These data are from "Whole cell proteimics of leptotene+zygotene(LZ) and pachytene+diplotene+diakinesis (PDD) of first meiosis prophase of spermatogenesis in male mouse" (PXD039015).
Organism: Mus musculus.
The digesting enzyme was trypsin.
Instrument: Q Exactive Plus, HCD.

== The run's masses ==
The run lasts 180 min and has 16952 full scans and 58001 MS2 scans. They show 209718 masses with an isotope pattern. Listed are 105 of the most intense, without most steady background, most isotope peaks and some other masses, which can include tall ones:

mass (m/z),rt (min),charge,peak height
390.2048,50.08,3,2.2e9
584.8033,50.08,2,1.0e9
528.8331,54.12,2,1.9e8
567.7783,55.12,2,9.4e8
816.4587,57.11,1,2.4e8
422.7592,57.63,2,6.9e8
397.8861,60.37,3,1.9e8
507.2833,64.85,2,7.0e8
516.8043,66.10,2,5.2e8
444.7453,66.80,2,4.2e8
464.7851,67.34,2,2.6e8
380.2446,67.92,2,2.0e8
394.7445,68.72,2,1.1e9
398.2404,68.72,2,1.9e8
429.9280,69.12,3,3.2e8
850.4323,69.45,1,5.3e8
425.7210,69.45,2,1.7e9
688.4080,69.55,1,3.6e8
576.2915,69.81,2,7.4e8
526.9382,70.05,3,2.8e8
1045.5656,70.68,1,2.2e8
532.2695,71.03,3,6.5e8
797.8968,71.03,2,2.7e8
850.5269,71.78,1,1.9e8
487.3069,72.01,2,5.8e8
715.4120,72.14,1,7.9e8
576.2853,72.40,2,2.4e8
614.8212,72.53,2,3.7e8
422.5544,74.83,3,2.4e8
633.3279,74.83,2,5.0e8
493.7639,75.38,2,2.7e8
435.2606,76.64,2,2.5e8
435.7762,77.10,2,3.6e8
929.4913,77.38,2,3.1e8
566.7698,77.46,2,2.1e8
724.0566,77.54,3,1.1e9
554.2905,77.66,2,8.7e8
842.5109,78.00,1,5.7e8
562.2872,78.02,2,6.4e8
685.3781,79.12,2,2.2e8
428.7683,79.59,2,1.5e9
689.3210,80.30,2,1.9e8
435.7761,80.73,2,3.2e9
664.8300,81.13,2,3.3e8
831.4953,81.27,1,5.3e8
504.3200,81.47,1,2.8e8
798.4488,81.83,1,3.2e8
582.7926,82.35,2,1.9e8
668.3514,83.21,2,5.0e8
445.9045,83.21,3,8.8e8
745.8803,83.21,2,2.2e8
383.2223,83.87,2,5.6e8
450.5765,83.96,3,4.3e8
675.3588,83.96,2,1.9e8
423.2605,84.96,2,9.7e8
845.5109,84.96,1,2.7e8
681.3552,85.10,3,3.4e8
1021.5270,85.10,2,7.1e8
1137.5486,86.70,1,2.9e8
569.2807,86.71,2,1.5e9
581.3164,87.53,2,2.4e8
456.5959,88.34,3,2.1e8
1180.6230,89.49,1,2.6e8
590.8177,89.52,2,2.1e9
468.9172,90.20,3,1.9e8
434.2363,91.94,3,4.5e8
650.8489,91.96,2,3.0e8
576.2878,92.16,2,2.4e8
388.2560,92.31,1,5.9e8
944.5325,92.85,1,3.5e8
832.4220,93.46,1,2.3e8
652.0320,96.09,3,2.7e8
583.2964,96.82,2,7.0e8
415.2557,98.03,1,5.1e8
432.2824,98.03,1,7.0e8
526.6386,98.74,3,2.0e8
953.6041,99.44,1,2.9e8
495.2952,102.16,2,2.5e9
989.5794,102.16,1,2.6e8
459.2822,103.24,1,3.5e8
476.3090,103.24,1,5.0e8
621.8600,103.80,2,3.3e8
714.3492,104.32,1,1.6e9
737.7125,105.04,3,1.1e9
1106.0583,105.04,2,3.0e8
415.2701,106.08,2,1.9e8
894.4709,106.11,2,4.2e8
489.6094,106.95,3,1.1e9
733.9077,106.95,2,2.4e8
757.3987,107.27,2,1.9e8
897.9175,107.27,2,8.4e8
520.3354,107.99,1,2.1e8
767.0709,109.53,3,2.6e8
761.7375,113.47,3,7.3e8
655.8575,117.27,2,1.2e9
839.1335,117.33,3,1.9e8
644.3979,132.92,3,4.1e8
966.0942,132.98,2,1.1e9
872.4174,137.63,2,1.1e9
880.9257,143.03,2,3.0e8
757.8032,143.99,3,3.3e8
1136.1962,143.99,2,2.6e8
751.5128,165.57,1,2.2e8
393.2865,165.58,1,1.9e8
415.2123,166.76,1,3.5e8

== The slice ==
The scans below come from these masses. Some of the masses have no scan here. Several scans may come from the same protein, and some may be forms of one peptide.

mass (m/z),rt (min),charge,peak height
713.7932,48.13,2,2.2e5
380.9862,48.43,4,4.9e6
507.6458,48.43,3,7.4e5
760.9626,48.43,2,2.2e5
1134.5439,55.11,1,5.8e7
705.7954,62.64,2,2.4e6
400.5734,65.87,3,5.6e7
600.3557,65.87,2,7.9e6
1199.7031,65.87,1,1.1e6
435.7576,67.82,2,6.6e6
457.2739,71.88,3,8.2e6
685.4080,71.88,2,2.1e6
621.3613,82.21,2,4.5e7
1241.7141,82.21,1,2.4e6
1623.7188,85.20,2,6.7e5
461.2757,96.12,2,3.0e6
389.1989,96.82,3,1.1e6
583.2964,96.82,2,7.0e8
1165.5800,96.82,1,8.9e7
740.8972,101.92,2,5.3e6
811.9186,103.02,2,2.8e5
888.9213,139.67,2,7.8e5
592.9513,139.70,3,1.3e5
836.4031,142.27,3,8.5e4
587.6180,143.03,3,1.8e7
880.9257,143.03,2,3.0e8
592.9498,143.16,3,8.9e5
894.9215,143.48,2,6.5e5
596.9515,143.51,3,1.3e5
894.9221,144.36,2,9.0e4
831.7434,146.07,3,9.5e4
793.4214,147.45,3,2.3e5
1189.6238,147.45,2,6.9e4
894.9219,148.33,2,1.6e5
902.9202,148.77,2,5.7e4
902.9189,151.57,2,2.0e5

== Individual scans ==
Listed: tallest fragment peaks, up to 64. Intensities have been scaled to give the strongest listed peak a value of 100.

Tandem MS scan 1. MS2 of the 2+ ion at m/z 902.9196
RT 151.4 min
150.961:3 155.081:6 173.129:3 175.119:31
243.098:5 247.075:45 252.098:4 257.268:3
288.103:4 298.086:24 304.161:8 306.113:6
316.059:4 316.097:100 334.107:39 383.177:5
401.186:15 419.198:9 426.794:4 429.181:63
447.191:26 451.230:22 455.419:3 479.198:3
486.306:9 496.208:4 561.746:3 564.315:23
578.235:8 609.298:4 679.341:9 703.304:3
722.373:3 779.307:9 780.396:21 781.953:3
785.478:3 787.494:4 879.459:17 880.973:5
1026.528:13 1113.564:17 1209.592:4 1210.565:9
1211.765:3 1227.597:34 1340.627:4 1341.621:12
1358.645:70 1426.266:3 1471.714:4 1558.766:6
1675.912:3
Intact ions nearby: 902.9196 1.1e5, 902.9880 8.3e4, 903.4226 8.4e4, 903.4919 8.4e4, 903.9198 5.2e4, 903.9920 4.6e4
Fragment ions:
* 175.119 = y1 +R
* 304.161 = y2 +E
* 451.230 = y3 +F
* 564.315 = y4 +I
* 679.341 = y5 +D
* 780.396 = y6 +T
* 879.459 = y7 +V
* 1026.528 = y8 +F
* 1113.564 = y9 +S
* 1227.597 = y10 +N
* 1358.645 = y11 +M
* 1558.766 = y13 +SI
* 247.075 = b2 +(+27.99)-AM(+15.99)
* 334.107 = b3 +S
* 447.191 = b4 +I
* 578.235 = b5 +M
* 779.307 = b7 +NS
* 1209.592 = y10-H2O
* 1210.565 = y10-NH3
* 1340.627 = y11-H2O
* 1341.621 = y11-NH3
* 316.097 = b3-H2O
* 429.181 = b4-H2O
* 306.113 = a3
* 419.198 = a4
* 479.198 = internal M(+15.99)SIM
Match: (+27.99)-AM(+15.99)SIMNSFVTDIFER
Probability: 0.90

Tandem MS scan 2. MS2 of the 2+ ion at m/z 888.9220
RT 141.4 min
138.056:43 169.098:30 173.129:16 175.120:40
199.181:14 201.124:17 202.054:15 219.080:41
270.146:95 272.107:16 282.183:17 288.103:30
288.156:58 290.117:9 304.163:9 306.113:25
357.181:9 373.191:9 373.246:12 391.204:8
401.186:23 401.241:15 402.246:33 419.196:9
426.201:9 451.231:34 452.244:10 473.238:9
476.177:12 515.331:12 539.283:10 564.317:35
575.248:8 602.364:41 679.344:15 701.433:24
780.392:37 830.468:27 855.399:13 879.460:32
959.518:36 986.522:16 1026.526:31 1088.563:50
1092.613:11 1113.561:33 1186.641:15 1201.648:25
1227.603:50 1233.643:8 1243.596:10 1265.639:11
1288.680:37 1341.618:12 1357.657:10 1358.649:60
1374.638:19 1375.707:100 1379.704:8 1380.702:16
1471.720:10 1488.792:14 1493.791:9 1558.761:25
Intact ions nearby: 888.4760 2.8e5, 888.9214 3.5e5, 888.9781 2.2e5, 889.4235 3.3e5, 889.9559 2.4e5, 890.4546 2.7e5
Against scan 1, this peptide measures about 28.00 Da lighter. Shared peaks include that scan's y5, y6, y7, y8, y9, y10, y11 and y13. Shifted by that mass: that scan's b2 to 219.080, b3 to 306.113, b4 to 419.196.
Fragment ions:
* 175.120 = y1 +R
* 304.163 = y2 +E
* 451.231 = y3 +F
* 564.317 = y4 +I
* 679.344 = y5 +D
* 780.392 = y6 +T
* 879.460 = y7 +V
* 1026.526 = y8 +F
* 1113.561 = y9 +S
* 1227.603 = y10 +N
* 1358.649 = y11 +M
* 1471.720 = y12 +I
* 1558.761 = y13 +S
* 219.080 = b2 +AM(+15.99)
* 306.113 = b3 +S
* 419.196 = b4 +I
* 1341.618 = y11-NH3
* 288.103 = b3-H2O
* 401.186 = b4-H2O
* 391.204 = a4
Match: AM(+15.99)SIMNSFVTDIFER
Probability: 0.99
Probable second peptide in the scan: SSLISSLEEEVSILNR, 2+, precursor 888.48. Ions: b3 288.156, b4 401.241, y3 402.246, y4 515.331, y5 602.364, y6 701.433, y8 959.518, y9 1088.563, y10 1201.648, y11 1288.680, y12 1375.707, y13 1488.792

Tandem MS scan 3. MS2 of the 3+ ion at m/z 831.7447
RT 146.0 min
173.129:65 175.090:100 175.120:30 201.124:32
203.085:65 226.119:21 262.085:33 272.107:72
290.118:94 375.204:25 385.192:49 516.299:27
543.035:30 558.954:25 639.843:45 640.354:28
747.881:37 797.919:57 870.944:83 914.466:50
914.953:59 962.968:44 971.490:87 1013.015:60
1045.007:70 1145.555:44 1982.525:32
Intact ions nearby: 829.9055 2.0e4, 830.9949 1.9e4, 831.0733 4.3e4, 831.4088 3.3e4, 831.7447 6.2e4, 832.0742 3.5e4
Fragment ions:
* 175.120 = y1 +R
* 639.843 = y11^2
* 747.881 = y13^2 +TD
* 870.944 = y15^2 +FV
* 914.466 = y16^2 +S
* 971.490 = y17^2 +N
* 1045.007 = y18^2 +M(+15.99)
* 203.085 = b2 +AM
* 290.118 = b3 +S
* 272.107 = b3-H2O
* 385.192 = b4-H2O
* 962.968 = b17-H2O^2
* 175.090 = a2
* 173.129 = internal SI-CO
* 201.124 = internal SI
* 262.085 = internal M(+15.99)N
Match: AMSIM(+15.99)NSFVTDIFERIASEASR via the M+2 peak
Probability: 0.90

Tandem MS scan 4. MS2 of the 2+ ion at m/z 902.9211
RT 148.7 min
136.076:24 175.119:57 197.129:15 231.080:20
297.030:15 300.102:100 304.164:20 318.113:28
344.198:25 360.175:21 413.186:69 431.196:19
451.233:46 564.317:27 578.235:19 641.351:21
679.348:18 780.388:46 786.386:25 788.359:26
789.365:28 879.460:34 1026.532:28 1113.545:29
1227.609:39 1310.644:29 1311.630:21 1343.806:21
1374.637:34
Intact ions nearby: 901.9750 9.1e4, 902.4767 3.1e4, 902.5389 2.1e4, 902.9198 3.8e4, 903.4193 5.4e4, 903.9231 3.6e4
The same precursor as scan 1, but 3 min earlier. A modification may sit on another residue here, which would move the fragments between the two sites. The peaks in common include that scan's y3, y4, y5, y6, y7, y8, y9 and y10.
Fragment ions:
* 175.119 = y1 +R
* 304.164 = y2 +E
* 451.233 = y3 +F
* 564.317 = y4 +I
* 679.348 = y5 +D
* 780.388 = y6 +T
* 879.460 = y7 +V
* 1026.532 = y8 +F
* 1113.545 = y9 +S
* 1227.609 = y10 +N
* 1374.637 = y11 +M(+15.99)
* 231.080 = b2 +(+27.99)-AM
* 318.113 = b3 +S
* 431.196 = b4 +I
* 578.235 = b5 +M(+15.99)
* 1310.644 = y11-CH4SO
* 300.102 = b3-H2O
* 413.186 = b4-H2O
Match: (+27.99)-AMSIM(+15.99)NSFVTDIFER
Probability: 0.90

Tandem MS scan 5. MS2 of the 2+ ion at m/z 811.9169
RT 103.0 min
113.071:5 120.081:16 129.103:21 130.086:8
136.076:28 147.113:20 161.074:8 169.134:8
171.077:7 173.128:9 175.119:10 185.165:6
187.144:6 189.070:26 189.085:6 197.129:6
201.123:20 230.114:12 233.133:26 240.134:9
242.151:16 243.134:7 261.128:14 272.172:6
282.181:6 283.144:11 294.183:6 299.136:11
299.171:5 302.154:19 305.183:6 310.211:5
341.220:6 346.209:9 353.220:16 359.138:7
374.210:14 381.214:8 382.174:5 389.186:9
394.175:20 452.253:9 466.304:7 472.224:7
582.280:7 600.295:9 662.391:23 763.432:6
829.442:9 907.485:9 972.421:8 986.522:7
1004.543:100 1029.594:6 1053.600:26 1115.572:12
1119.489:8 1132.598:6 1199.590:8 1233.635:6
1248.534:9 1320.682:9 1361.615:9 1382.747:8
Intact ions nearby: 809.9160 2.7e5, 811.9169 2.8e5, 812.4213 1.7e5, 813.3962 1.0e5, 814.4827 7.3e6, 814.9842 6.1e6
Fragment ions:
* 147.113 = y1 +K
* 294.183 = y2 +F
* 381.214 = y3 +S
* 452.253 = y4 +A
* 662.391 = y6 +PL
* 763.432 = y7 +T
* 907.485 = y9 +GS
* 1004.543 = y10 +P
* 1132.598 = y11 +Q
* 1233.635 = y12 +T
* 1320.682 = y13 +S
* 189.070 = b2 +GM
* 302.154 = b3 +I
* 389.186 = b4 +S
* 129.103 = y1-H2O
* 130.086 = y1-NH3
* 986.522 = y10-H2O
* 1115.572 = y11-NH3
* 472.224 = b5-H2O
* 161.074 = a2
* 171.077 = internal ST-H2O
* 173.128 = internal IS-CO
* 189.085 = internal ST
* 201.123 = internal IS
* 230.114 = internal TQ
* 282.181 = internal PLA
* 120.081 = F immonium
Match: GMISTQPGSTPLASFK via the M+1 peak
Probability: 0.90
Probable second peptide in the scan: M(+15.99)LLEFTDTSYEEK, 2+, precursor 811.37. Ions: b2 261.128, b3 374.210, y8 972.421, y9 1119.489, y10 1248.534, y11 1361.615

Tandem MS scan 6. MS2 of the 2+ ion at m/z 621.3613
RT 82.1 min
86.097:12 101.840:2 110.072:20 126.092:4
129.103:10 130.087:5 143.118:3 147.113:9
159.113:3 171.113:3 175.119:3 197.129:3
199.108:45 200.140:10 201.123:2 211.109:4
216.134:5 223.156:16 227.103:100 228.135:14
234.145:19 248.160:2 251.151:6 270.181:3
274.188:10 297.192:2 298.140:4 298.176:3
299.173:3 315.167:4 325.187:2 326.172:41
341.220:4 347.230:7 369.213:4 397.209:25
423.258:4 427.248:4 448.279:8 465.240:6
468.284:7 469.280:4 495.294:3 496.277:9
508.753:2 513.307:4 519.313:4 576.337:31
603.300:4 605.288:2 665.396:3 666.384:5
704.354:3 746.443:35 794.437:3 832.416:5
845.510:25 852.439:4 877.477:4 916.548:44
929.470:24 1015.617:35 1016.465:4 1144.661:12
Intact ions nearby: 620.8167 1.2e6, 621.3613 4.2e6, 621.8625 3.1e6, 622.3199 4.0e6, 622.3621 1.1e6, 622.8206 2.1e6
Fragment ions:
* 147.113 = y1 +K
* 234.145 = y2 +S
* 347.230 = y3 +I
* 448.279 = y4 +T
* 519.313 = y5 +A
* 576.337 = y6 +G
* 746.443 = y7 +K(+42.01)
* 845.510 = y8 +V
* 423.258 = y8^2
* 916.548 = y9 +A
* 1015.617 = y10 +V
* 1144.661 = y11 +E
* 227.103 = b2 +PE
* 326.172 = b3 +V
* 397.209 = b4 +A
* 496.277 = b5 +V
* 666.384 = b6 +K(+42.01)
* 794.437 = b8 +GA
* 129.103 = y1-H2O
* 130.087 = y1-NH3
* 216.134 = y2-H2O
* 877.477 = b9-H2O
* 199.108 = a2
* 298.176 = a3
* 369.213 = a4
* 468.284 = a5
* 171.113 = internal VA
* 200.140 = internal K(+42.01)G-CO
* 201.123 = internal IS
* 228.135 = internal K(+42.01)G
* 270.181 = internal VK(+42.01)
* 299.173 = internal K(+42.01)GA
* 341.220 = internal AVK(+42.01)
* 86.097 = L/I immonium
* 126.092 = K(ac)-NH3 immonium
* 143.118 = K(ac) immonium
Match: PEVAVK(+42.01)GATISK
Probability: 0.99

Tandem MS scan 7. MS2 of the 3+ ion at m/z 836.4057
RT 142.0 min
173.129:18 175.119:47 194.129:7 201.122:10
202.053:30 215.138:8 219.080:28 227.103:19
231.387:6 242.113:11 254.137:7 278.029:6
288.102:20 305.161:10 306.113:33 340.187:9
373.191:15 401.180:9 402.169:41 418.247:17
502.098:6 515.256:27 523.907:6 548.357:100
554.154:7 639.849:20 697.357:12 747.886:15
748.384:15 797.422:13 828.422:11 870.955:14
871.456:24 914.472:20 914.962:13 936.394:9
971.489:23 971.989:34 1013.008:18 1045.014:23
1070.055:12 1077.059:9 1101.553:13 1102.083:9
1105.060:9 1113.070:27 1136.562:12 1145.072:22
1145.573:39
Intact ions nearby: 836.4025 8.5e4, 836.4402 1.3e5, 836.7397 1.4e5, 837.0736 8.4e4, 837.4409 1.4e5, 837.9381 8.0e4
Against scan 2, this peptide measures about 730.37 Da heavier. The peaks in common include that scan's b2, b3 and y1.
Fragment ions:
* 175.119 = y1 +R
* 639.849 = y11^2
* 697.357 = y12^2 +D
* 747.886 = y13^2 +T
* 797.422 = y14^2 +V
* 870.955 = y15^2 +F
* 914.472 = y16^2 +S
* 971.489 = y17^2 +N
* 1045.014 = y18^2 +M(+15.99)
* 1101.553 = y19^2 +I
* 1145.072 = y20^2 +S
* 219.080 = b2 +AM(+15.99)
* 306.113 = b3 +S
* 1013.008 = y18-CH4SO^2
* 1113.070 = y20-CH4SO^2
* 1136.562 = y20-NH3^2
* 242.113 = b3-CH4SO
* 288.102 = b3-H2O
* 401.180 = b4-H2O
* 748.384 = y13^2 13C
* 871.456 = y15^2 13C
* 971.989 = y17^2 13C
* 1145.573 = y20^2 13C
Match: AM(+15.99)SIM(+15.99)NSFVTDIFERIASEASR
Probability: 0.99

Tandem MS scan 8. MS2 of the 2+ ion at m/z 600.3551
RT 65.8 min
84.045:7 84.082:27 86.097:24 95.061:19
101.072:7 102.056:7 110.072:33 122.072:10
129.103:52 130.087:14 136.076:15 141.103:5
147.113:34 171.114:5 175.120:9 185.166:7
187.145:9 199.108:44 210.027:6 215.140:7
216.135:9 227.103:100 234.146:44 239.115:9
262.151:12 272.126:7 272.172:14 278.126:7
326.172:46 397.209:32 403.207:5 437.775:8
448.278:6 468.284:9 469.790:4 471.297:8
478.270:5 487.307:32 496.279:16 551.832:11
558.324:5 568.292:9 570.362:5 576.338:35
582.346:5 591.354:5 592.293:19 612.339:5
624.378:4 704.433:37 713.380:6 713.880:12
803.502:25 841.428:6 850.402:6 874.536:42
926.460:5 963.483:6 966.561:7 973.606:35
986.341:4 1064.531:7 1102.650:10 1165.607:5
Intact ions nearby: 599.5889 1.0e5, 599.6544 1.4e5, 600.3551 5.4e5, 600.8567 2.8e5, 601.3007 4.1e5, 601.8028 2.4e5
Relative to scan 6, this peptide measures about 42.01 Da lighter. Recurring here: that scan's b2, b3, b4, b5, y1, y2, y4 and y6. Moved by the same mass: that scan's b6 to 624.378, y7 to 704.433, y8 to 803.502, y9 to 874.536, y10 to 973.606.
Fragment ions:
* 147.113 = y1 +K
* 234.146 = y2 +S
* 448.278 = y4 +TI
* 576.338 = y6 +GA
* 704.433 = y7 +K
* 803.502 = y8 +V
* 874.536 = y9 +A
* 437.775 = y9^2
* 973.606 = y10 +V
* 487.307 = y10^2
* 1102.650 = y11 +E
* 551.832 = y11^2
* 227.103 = b2 +PE
* 326.172 = b3 +V
* 397.209 = b4 +A
* 496.279 = b5 +V
* 624.378 = b6 +K
* 966.561 = b10
* 129.103 = y1-H2O
* 130.087 = y1-NH3
* 216.135 = y2-H2O
* 558.324 = y6-H2O
* 478.270 = b5-H2O
* 199.108 = a2
* 468.284 = a5
* 591.354 = precursor-H2O^2
* 171.114 = internal VA
* 187.145 = internal TI-CO
* 215.140 = internal TI
* 84.045 = E-H2O immonium
* 84.082 = K-NH3 immonium
* 86.097 = L/I immonium
* 102.056 = E immonium
Match: PEVAVKGATISK
Probability: 0.99

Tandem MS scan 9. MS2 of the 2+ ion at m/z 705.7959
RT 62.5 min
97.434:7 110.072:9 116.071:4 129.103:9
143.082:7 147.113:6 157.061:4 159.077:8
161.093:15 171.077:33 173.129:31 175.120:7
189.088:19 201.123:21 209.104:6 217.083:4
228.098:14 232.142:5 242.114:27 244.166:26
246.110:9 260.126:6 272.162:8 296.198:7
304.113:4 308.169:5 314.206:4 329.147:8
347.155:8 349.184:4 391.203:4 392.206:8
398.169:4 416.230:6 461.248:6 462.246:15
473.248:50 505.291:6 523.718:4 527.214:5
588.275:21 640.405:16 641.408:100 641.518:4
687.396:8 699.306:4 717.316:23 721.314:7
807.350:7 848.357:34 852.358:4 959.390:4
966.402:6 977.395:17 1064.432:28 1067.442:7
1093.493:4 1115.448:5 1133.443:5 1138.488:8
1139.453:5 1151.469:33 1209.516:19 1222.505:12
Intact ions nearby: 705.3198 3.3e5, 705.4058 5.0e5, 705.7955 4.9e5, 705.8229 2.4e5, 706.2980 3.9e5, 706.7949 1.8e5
Fragment ions:
* 175.120 = y1 +R
* 232.142 = y2 +G
* 416.230 = y4 +PS
* 473.248 = y5 +G
* 588.275 = y6 +D
* 717.316 = y7 +E
* 848.357 = y8 +M
* 977.395 = y9 +E
* 1064.432 = y10 +S
* 1151.469 = y11 +S
* 1222.505 = y12 +A
* 189.088 = b2 +TS
* 260.126 = b3 +A
* 347.155 = b4 +S
* 699.306 = y7-H2O
* 959.390 = y9-H2O
* 523.718 = y10-H2O^2
* 1133.443 = y11-H2O
* 171.077 = b2-H2O
* 242.114 = b3-H2O
* 329.147 = b4-H2O
* 161.093 = a2
* 159.077 = internal SA
* 217.083 = internal SE
* 228.098 = internal SAS-H2O
* 246.110 = internal SAS
* 304.113 = internal SSE
Match: TSASSEMEDGPSGR
Probability: 0.99
Probable second peptide in the scan: TVAATNMNEESSR, 2+, precursor 705.32. Ions: b2 201.123, b3 272.162, y3 349.184, y6 721.314, y7 852.358, y8 966.402, y9 1067.442, y10 1138.488, y11 1209.516

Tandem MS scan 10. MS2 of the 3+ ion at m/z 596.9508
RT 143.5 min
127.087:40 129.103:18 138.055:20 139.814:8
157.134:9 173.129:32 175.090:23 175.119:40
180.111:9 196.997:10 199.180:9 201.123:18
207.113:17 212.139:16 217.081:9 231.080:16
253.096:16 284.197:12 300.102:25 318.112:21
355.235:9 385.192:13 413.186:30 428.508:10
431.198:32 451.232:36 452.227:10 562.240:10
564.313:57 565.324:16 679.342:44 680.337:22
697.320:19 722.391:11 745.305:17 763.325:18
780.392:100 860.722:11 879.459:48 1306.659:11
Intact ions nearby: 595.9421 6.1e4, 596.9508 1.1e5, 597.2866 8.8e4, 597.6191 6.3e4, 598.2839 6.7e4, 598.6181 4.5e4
Compared with scan 1, this peptide measures about 15.99 Da lighter. Shared peaks include that scan's y1, y3, y4, y5, y6 and y7. Moved by the same mass: that scan's b2 to 231.080, b3 to 318.112, b4 to 431.198, b5 to 562.240.
Fragment ions:
* 175.119 = y1 +R
* 451.232 = y3 +FE
* 564.313 = y4 +I
* 679.342 = y5 +D
* 780.392 = y6 +T
* 879.459 = y7 +V
* 231.080 = b2 +(+27.99)-AM
* 318.112 = b3 +S
* 431.198 = b4 +I
* 562.240 = b5 +M
* 300.102 = b3-H2O
* 413.186 = b4-H2O
* 745.305 = b7-H2O
* 173.129 = internal SI-CO
* 201.123 = internal SI
* 217.081 = internal TD
Match: (+27.99)-AMSIMNSFVTDIFER
Probability: 0.90

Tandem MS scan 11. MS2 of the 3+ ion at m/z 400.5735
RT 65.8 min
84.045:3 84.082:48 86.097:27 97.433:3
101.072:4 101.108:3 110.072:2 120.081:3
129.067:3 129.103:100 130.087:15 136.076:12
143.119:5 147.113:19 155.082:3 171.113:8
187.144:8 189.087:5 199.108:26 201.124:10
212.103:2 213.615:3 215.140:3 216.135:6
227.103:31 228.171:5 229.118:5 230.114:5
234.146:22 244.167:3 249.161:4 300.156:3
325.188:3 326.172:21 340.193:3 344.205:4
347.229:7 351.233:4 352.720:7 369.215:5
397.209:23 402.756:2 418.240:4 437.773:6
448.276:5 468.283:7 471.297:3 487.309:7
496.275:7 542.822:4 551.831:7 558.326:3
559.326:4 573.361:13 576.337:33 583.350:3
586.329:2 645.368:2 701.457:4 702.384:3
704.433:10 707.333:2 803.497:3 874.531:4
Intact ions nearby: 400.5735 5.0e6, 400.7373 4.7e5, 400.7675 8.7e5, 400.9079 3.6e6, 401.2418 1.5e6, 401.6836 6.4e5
The same neutral mass as scan 8, in a different charge state and at about the same time. Shared peaks include that scan's y4, y6, y7, y8, y9, y9^2, y10^2 and y11^2.
Fragment ions:
* 147.113 = y1 +K
* 234.146 = y2 +S
* 347.229 = y3 +I
* 448.276 = y4 +T
* 576.337 = y6 +GA
* 704.433 = y7 +K
* 352.720 = y7^2
* 803.497 = y8 +V
* 874.531 = y9 +A
* 437.773 = y9^2
* 487.309 = y10^2 +V
* 551.831 = y11^2 +E
* 227.103 = b2 +PE
* 326.172 = b3 +V
* 397.209 = b4 +A
* 496.275 = b5 +V
* 129.103 = y1-H2O
* 130.087 = y1-NH3
* 216.135 = y2-H2O
* 558.326 = y6-H2O
* 344.205 = y7-NH3^2
* 542.822 = y11-H2O^2
* 418.240 = b9-H2O^2
* 199.108 = a2
* 369.215 = a4
* 468.283 = a5
* 101.072 = internal GA-CO
* 129.067 = internal GA
* 143.119 = internal VA-CO
* 171.113 = internal VA
* 187.144 = internal TI-CO
* 201.124 = internal IS
* 212.103 = internal GAT-H2O
* 215.140 = internal TI
* 228.171 = internal VK
* 229.118 = internal EV
* 230.114 = internal GAT
* 300.156 = internal EVA
* 84.045 = E-H2O immonium
* 84.082 = K-NH3 immonium
* 86.097 = L/I immonium
* 101.108 = K immonium
Match: PEVAVKGATISK
Probability: 0.99

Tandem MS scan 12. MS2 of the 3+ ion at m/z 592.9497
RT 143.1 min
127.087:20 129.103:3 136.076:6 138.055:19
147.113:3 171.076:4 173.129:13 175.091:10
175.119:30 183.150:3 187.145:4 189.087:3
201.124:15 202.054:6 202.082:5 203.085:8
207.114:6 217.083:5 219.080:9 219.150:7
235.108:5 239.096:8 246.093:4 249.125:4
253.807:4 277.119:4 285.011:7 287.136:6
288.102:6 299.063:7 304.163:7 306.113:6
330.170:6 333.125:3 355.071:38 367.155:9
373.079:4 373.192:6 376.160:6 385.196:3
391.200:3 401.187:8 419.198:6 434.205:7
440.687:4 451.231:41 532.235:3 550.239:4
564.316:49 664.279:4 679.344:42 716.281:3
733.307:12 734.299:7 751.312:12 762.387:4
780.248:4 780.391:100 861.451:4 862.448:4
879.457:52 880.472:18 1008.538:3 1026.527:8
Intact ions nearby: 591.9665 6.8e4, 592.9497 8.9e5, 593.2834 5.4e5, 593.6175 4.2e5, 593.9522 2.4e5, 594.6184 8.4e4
The same neutral mass as scan 2, in a different charge state, but 2 min later. The peaks in common include that scan's y1, y2, y3, y4, y5, y6, y7 and y8.
Fragment ions:
* 175.119 = y1 +R
* 304.163 = y2 +E
* 451.231 = y3 +F
* 564.316 = y4 +I
* 679.344 = y5 +D
* 780.391 = y6 +T
* 879.457 = y7 +V
* 1026.527 = y8 +F
* 219.080 = b2 +AM(+15.99)
* 306.113 = b3 +S
* 419.198 = b4 +I
* 550.239 = b5 +M
* 664.279 = b6 +N
* 751.312 = b7 +S
* 287.136 = y2-NH3
* 434.205 = y3-NH3
* 762.387 = y6-H2O
* 861.451 = y7-H2O
* 288.102 = b3-H2O
* 401.187 = b4-H2O
* 733.307 = b7-H2O
* 391.200 = a4
* 173.129 = internal SI-CO
* 189.087 = internal TD-CO
* 201.124 = internal SI
* 202.082 = internal NS
* 207.114 = internal SF-CO
* 217.083 = internal TD
* 235.108 = internal SF
* 246.093 = internal MN
* 249.125 = internal FE-CO
* 277.119 = internal FE
* 330.170 = internal TDI
* 333.125 = internal MNS
* 862.448 = y7-H2O 13C
Match: AM(+15.99)SIMNSFVTDIFER
Probability: 0.99

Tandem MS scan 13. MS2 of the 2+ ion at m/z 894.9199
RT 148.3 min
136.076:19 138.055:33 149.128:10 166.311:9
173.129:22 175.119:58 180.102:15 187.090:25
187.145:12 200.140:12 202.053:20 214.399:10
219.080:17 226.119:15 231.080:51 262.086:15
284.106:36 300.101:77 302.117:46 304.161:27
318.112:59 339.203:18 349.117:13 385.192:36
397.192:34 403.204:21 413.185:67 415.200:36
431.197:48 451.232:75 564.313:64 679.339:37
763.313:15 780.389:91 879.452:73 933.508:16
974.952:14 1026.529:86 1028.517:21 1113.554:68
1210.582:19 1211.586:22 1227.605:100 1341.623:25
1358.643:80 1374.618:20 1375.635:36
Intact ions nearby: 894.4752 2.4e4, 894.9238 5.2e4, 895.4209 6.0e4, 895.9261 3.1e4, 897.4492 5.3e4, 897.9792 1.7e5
Same neutral mass as scan 10, at another charge, but 5 min later. The peaks in common include that scan's b3, b4, y1, y3, y4, y5, y6 and y7.
Fragment ions:
* 175.119 = y1 +R
* 304.161 = y2 +E
* 451.232 = y3 +F
* 564.313 = y4 +I
* 679.339 = y5 +D
* 780.389 = y6 +T
* 879.452 = y7 +V
* 1026.529 = y8 +F
* 1113.554 = y9 +S
* 1227.605 = y10 +N
* 1358.643 = y11 +M
* 231.080 = b2 +(+27.99)-AM
* 318.112 = b3 +S
* 431.197 = b4 +I
* 763.313 = b7 +MNS
* 1210.582 = y10-NH3
* 1341.623 = y11-NH3
* 300.101 = b3-H2O
* 413.185 = b4-H2O
* 403.204 = a4
* 219.080 = internal MS
* 1211.586 = y10-NH3 13C
Match: (+27.99)-AMSIMNSFVTDIFER
Probability: 0.90

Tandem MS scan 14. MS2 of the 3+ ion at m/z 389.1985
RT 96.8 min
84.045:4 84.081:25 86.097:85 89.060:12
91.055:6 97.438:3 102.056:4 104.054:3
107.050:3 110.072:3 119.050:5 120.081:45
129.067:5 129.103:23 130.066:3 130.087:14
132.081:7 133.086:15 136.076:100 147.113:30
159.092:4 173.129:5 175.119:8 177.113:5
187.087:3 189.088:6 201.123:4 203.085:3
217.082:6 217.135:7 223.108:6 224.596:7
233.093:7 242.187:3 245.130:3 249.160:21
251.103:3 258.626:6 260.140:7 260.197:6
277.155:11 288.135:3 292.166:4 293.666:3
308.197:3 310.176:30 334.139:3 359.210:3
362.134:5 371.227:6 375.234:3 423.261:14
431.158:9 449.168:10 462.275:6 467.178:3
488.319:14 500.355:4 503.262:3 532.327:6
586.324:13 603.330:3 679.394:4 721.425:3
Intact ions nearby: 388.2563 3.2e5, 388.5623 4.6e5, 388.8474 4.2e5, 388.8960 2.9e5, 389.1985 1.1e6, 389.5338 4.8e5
Fragment ions:
* 147.113 = y1 +K
* 310.176 = y2 +Y
* 423.261 = y3 +I
* 586.324 = y4 +Y
* 293.666 = y4^2
* 217.082 = b2 +ES
* 467.178 = b4 +YS
* 129.103 = y1-H2O
* 130.087 = y1-NH3
* 292.166 = y2-H2O
* 362.134 = b3-H2O
* 449.168 = b4-H2O
* 102.056 = a1
* 189.088 = a2
* 173.129 = internal SI-CO
* 201.123 = internal SI
* 223.108 = internal SY-CO
* 233.093 = internal SY-H2O
* 249.160 = internal IY-CO
* 251.103 = internal SY
* 277.155 = internal IY
* 84.045 = E-H2O immonium
* 84.081 = K-NH3 immonium
* 86.097 = L/I immonium
* 136.076 = Y immonium
Match: ESYSIYIYK
Probability: 0.99

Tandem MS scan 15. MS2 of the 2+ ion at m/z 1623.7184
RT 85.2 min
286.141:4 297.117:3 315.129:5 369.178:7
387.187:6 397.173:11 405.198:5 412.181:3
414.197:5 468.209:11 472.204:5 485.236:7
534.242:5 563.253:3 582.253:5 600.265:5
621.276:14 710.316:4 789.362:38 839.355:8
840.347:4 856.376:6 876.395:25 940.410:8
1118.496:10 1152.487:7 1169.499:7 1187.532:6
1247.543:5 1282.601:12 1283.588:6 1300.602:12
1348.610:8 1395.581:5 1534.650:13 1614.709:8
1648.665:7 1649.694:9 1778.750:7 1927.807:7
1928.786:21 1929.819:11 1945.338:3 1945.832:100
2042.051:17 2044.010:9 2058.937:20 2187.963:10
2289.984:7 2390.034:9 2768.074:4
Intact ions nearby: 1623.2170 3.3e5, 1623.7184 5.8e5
Fragment ions:
* 405.198 = y3 +EEK
* 534.242 = y4 +E
* 621.276 = y5 +S
* 789.362 = y7 +PA
* 876.395 = y8 +S
* 1118.496 = y10 +NQ
* 1247.543 = y11 +E
* 1348.610 = y12 +T
* 1534.650 = y14 +GE
* 1648.665 = y15 +N
* 1945.832 = y18 +PAE
* 2058.937 = y19 +L
* 2187.963 = y20 +E
* 2390.034 = y22 +TT
* 315.129 = b3 +QAD
* 414.197 = b4 +V
* 485.236 = b5 +A
* 600.265 = b6 +D
* 856.376 = b8 +QQ
* 1187.532 = b11 +TTE
* 1300.602 = b12 +L
* 387.187 = y3-H2O
* 1927.807 = y18-H2O
* 1928.786 = y18-NH3
* 297.117 = b3-H2O
* 397.173 = b4-NH3
* 468.209 = b5-NH3
* 582.253 = b6-H2O
* 710.316 = b7-H2O
* 839.355 = b8-NH3
* 940.410 = b9-NH3
* 1169.499 = b11-H2O
* 1282.601 = b12-H2O
* 1283.588 = b12-NH3
* 1614.709 = precursor-NH3^2
* 286.141 = internal ADV
* 412.181 = internal PAEN
Match: QADVADQQTTELPAENGETENQSPASEEEK via the M+1 peak
Probability: 0.98

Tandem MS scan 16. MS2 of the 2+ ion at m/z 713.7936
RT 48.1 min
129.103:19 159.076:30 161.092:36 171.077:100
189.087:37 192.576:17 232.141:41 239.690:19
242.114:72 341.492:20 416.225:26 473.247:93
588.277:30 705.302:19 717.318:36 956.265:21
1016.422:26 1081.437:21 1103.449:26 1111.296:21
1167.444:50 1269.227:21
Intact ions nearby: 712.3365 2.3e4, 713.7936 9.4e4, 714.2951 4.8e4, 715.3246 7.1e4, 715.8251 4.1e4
Compared with scan 9, this peptide measures about 16.00 Da heavier. The peaks in common include scan 9's b2, y2, y4, y5, y6 and y7.
Fragment ions:
* 232.141 = y2 +GR
* 416.225 = y4 +PS
* 473.247 = y5 +G
* 588.277 = y6 +D
* 717.318 = y7 +E
* 189.087 = b2 +TS
* 1016.422 = y10-CH4SO
* 171.077 = b2-H2O
* 242.114 = b3-H2O
* 161.092 = a2
* 159.076 = internal SA
Match: TSASSEM(+15.99)EDGPSGR
Probability: 0.99

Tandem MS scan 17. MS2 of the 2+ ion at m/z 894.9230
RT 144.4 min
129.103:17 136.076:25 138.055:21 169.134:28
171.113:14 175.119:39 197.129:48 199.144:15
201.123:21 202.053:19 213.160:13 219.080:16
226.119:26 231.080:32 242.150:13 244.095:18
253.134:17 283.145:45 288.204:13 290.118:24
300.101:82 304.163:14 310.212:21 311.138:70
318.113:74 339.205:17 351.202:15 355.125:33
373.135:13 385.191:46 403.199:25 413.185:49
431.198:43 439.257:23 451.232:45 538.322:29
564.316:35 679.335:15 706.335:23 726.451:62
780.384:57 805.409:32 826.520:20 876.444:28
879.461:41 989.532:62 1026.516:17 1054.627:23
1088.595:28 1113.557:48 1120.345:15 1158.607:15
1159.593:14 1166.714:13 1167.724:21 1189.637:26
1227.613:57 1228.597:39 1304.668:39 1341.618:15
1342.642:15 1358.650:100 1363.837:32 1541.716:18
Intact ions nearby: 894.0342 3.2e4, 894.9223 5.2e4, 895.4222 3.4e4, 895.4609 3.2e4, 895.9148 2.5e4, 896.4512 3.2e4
Same neutral mass as scan 10, in a different charge state. Recurring here: scan 10's b3, b4, y1, y3, y4, y5, y6 and y7.
Fragment ions:
* 175.119 = y1 +R
* 304.163 = y2 +E
* 451.232 = y3 +F
* 564.316 = y4 +I
* 679.335 = y5 +D
* 780.384 = y6 +T
* 879.461 = y7 +V
* 1026.516 = y8 +F
* 1113.557 = y9 +S
* 1227.613 = y10 +N
* 1358.650 = y11 +M
* 231.080 = b2 +(+27.99)-AM
* 318.113 = b3 +S
* 431.198 = b4 +I
* 1341.618 = y11-NH3
* 1541.716 = y13-NH3
* 300.101 = b3-H2O
* 413.185 = b4-H2O
* 290.118 = a3
* 403.199 = a4
* 201.123 = internal SI
* 219.080 = internal MS
Match: (+27.99)-AMSIMNSFVTDIFER
Probability: 0.90

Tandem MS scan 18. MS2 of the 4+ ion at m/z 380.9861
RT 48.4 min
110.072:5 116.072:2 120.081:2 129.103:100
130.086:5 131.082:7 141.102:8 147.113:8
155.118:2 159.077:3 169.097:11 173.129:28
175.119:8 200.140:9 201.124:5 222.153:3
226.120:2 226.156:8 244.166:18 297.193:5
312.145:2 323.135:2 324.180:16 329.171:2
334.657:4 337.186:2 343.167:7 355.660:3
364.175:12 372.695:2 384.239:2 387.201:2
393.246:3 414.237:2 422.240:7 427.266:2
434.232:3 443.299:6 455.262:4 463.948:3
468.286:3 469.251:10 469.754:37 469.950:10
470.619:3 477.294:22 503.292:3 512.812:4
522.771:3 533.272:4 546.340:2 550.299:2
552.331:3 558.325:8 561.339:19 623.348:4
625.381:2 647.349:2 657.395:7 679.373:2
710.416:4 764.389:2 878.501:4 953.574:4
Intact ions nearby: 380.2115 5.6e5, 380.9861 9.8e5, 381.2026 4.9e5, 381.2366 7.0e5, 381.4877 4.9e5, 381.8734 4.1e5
Fragment ions:
* 147.113 = y1 +K
* 244.166 = y2 +P
* 443.299 = y4 +AK
* 222.153 = y4^2
* 558.325 = y5 +D
* 657.395 = y6 +V
* 393.246 = y7^2 +K
* 953.574 = y9 +PA
* 477.294 = y9^2
* 512.812 = y10^2 +A
* 561.339 = y11^2 +P
* 625.381 = y12^2 +K
* 469.950 = y14^3 +SA
* 201.124 = b2 +LS
* 129.103 = y1-H2O
* 130.086 = y1-NH3
* 226.156 = y2-H2O
* 384.239 = y7-H2O^2
* 468.286 = y9-H2O^2
* 552.331 = y11-H2O^2
* 173.129 = a2
* 297.193 = internal AKP
* 337.186 = internal PAPA
* 414.237 = internal AKVD
Match: LSAKPAPAKVDAKPK
Probability: 0.99

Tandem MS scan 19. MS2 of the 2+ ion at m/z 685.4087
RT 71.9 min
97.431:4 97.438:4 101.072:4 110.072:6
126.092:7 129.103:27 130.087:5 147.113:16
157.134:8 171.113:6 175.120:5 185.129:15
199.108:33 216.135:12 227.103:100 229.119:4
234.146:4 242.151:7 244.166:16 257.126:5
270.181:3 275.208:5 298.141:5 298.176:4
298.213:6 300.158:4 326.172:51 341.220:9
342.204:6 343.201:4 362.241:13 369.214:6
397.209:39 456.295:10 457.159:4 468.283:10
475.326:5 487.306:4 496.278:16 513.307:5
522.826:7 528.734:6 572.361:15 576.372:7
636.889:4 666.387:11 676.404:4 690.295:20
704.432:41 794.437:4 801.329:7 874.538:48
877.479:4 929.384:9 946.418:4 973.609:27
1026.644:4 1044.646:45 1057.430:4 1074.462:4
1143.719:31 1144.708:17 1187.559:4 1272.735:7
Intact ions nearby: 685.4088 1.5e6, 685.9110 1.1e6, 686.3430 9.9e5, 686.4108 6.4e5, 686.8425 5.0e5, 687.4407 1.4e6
Against scan 6, the neutral mass is about 128.09 Da heavier. The peaks in common include scan 6's b2, b3, b4, b5, b6, b8 and y1. Moved by the same mass: scan 6's y2 to 362.241 (y3 here), y3 to 475.326 (y4 here), y4 to 576.372 (y5 here), y6 to 704.432 (y7 here), y7 to 874.538 (y8 here).
Fragment ions:
* 147.113 = y1 +K
* 275.208 = y2 +K
* 362.241 = y3 +S
* 475.326 = y4 +I
* 576.372 = y5 +T
* 704.432 = y7 +GA
* 874.538 = y8 +K(+42.01)
* 973.609 = y9 +V
* 487.306 = y9^2
* 1044.646 = y10 +A
* 522.826 = y10^2
* 1143.719 = y11 +V
* 572.361 = y11^2
* 227.103 = b2 +PE
* 326.172 = b3 +V
* 397.209 = b4 +A
* 496.278 = b5 +V
* 666.387 = b6 +K(+42.01)
* 794.437 = b8 +GA
* 129.103 = y1-H2O
* 130.087 = y1-NH3
* 877.479 = b9-H2O
* 199.108 = a2
* 298.176 = a3
* 369.214 = a4
* 468.283 = a5
* 676.404 = precursor-H2O^2
* 171.113 = internal VA
* 216.135 = internal SK
* 229.119 = internal EV
* 270.181 = internal VK(+42.01)
* 300.158 = internal EVA
* 341.220 = internal AVK(+42.01)
* 343.201 = internal GATI
* 126.092 = K(ac)-NH3 immonium
Match: PEVAVK(+42.01)GATISKK
Probability: 0.99

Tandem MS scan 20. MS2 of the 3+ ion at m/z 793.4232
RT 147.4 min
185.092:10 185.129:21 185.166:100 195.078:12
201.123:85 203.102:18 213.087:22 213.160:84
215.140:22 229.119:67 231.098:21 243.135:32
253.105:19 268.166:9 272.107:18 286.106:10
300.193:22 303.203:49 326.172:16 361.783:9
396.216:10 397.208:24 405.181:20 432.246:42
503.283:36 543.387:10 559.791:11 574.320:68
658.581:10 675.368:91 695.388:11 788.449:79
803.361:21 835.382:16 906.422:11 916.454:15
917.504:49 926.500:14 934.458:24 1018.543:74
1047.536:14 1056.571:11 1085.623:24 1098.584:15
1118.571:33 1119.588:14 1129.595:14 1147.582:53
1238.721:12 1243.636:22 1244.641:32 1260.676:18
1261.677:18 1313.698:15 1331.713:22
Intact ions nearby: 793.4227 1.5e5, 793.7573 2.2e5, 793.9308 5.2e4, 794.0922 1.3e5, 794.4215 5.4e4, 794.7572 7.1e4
Fragment ions:
* 303.203 = y3 +GVK
* 432.246 = y4 +E
* 503.283 = y5 +A
* 574.320 = y6 +A
* 675.368 = y7 +T
* 788.449 = y8 +L
* 917.504 = y9 +E
* 1018.543 = y10 +T
* 1147.582 = y11 +E
* 1260.676 = y12 +L
* 1331.713 = y13 +A
* 213.160 = b2 +VL
* 300.193 = b3 +S
* 934.458 = b9
* 1047.536 = b10 +L
* 1118.571 = b11 +A
* 1243.636 = y12-NH3
* 1313.698 = y13-H2O
* 803.361 = b8-H2O
* 916.454 = b9-H2O
* 185.166 = a2
* 185.129 = internal LA
* 201.123 = internal LS
* 203.102 = internal ET-CO
* 213.087 = internal ET-H2O
* 215.140 = internal LT
* 231.098 = internal ET
* 243.135 = internal EL
* 1244.641 = y12-NH3 13C
* 1261.677 = y12 13C
Match: VLSSMSSELLALETELTAAEGVK
Probability: 0.99

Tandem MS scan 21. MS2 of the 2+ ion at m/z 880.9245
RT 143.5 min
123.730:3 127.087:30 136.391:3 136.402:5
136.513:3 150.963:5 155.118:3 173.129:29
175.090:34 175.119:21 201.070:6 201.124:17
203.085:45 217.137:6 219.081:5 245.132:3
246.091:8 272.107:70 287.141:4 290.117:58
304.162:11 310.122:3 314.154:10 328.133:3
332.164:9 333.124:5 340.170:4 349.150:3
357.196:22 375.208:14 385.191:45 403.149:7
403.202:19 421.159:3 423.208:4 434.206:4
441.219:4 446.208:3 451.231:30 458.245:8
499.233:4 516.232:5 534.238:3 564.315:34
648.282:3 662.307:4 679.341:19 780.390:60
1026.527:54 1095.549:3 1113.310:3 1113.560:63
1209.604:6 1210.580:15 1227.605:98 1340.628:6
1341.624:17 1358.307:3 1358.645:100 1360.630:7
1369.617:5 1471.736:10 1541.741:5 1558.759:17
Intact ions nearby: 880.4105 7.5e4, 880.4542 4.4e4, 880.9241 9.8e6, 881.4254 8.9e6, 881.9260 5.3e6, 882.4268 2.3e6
Against scan 12, this peptide measures about 15.99 Da lighter. The peaks in common include scan 12's y1, y2, y3, y4, y5, y6 and y8. Shifted by that mass: that scan's b2 to 203.085, b3 to 290.117, b4 to 403.202, b5 to 534.238, b6 to 648.282.
Fragment ions:
* 175.119 = y1 +R
* 304.162 = y2 +E
* 451.231 = y3 +F
* 564.315 = y4 +I
* 679.341 = y5 +D
* 780.390 = y6 +T
* 1026.527 = y8 +FV
* 1113.560 = y9 +S
* 1227.605 = y10 +N
* 1358.645 = y11 +M
* 1471.736 = y12 +I
* 1558.759 = y13 +S
* 203.085 = b2 +AM
* 290.117 = b3 +S
* 403.202 = b4 +I
* 534.238 = b5 +M
* 648.282 = b6 +N
* 434.206 = y3-NH3
* 1095.549 = y9-H2O
* 1210.580 = y10-NH3
* 1340.628 = y11-H2O
* 1341.624 = y11-NH3
* 1541.741 = y13-NH3
* 272.107 = b3-H2O
* 385.191 = b4-H2O
* 516.232 = b5-H2O
* 175.090 = a2
* 375.208 = a4
* 173.129 = internal SI-CO
* 201.070 = internal MS-H2O
* 201.124 = internal SI
* 217.137 = internal IM-CO
* 219.081 = internal MS
* 245.132 = internal IM
* 246.091 = internal MN
* 314.154 = internal MSI-H2O
* 332.164 = internal MSI
* 333.124 = internal MNS
* 349.150 = internal NSF
* 446.208 = internal SIMN
Match: AMSIMNSFVTDIFER
Probability: 0.99

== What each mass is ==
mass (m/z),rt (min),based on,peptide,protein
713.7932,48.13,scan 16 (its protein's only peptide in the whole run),TSASSEM(+15.99)EDGPSGR,Ddx4 (rests on one peptide)
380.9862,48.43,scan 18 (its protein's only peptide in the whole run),LSAKPAPAKVDAKPK,Hmgn1 (rests on one peptide)
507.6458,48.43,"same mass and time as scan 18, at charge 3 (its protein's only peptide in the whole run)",LSAKPAPAKVDAKPK,Hmgn1 (rests on one peptide)
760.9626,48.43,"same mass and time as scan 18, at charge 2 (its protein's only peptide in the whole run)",LSAKPAPAKVDAKPK,Hmgn1 (rests on one peptide)
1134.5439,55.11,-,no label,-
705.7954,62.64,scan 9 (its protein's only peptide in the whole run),TSASSEMEDGPSGR,Ddx4 (rests on one peptide)
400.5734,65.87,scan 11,PEVAVKGATISK,H2bc1
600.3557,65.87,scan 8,PEVAVKGATISK,H2bc1
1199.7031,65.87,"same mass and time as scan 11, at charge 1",PEVAVKGATISK,H2bc1
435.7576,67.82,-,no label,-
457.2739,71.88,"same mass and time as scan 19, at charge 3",PEVAVK(+42.01)GATISKK,H2bc1
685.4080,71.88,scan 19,PEVAVK(+42.01)GATISKK,H2bc1
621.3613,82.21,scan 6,PEVAVK(+42.01)GATISK,H2bc1
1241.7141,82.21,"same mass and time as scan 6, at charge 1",PEVAVK(+42.01)GATISK,H2bc1
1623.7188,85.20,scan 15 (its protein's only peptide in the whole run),QADVADQQTTELPAENGETENQSPASEEEK via the M+1 peak,Hmgn1 (rests on one peptide)
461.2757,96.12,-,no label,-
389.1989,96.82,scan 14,ESYSIYIYK,H2bc1
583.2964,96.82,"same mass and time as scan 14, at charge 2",ESYSIYIYK,H2bc1
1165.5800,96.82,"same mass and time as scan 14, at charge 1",ESYSIYIYK,H2bc1
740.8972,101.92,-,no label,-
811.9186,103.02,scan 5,GMISTQPGSTPLASFK via the M+1 peak,-
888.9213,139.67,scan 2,AM(+15.99)SIMNSFVTDIFER,H2bc1
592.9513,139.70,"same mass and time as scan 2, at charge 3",AM(+15.99)SIMNSFVTDIFER,H2bc1
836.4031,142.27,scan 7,AM(+15.99)SIM(+15.99)NSFVTDIFERIASEASR,H2bc1
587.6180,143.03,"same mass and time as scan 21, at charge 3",AMSIMNSFVTDIFER,H2bc1
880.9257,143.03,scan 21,AMSIMNSFVTDIFER,H2bc1
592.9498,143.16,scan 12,AM(+15.99)SIMNSFVTDIFER,H2bc1
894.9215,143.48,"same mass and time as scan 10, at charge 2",(+27.99)-AMSIMNSFVTDIFER,H2bc1
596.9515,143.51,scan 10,(+27.99)-AMSIMNSFVTDIFER,H2bc1
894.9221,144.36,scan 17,(+27.99)-AMSIMNSFVTDIFER,H2bc1
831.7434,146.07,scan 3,AMSIM(+15.99)NSFVTDIFERIASEASR via the M+2 peak,H2bc1
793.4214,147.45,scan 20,VLSSMSSELLALETELTAAEGVK,Spdl1
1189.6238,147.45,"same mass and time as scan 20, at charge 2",VLSSMSSELLALETELTAAEGVK,Spdl1
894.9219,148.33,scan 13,(+27.99)-AMSIMNSFVTDIFER,H2bc1
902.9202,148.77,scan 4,(+27.99)-AMSIM(+15.99)NSFVTDIFER,H2bc1
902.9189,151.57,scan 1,(+27.99)-AM(+15.99)SIMNSFVTDIFER,H2bc1

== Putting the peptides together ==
- Scans 1, 2, 3, 4, 6, 7, 8, 10, 11, 12, 13, 14, 17, 19 and 21: 5 peptides of Histone H2B type 1-A (H2bc1, P70696). These scans cover residues 2-14, 37-45 and 60-81 of its 127 residues.
- Scans 15 and 18: 2 peptides of Non-histone chromosomal protein HMG-14 (Hmgn1, P18608). These scans cover residues 23-37 and 62-91 of its 96 residues.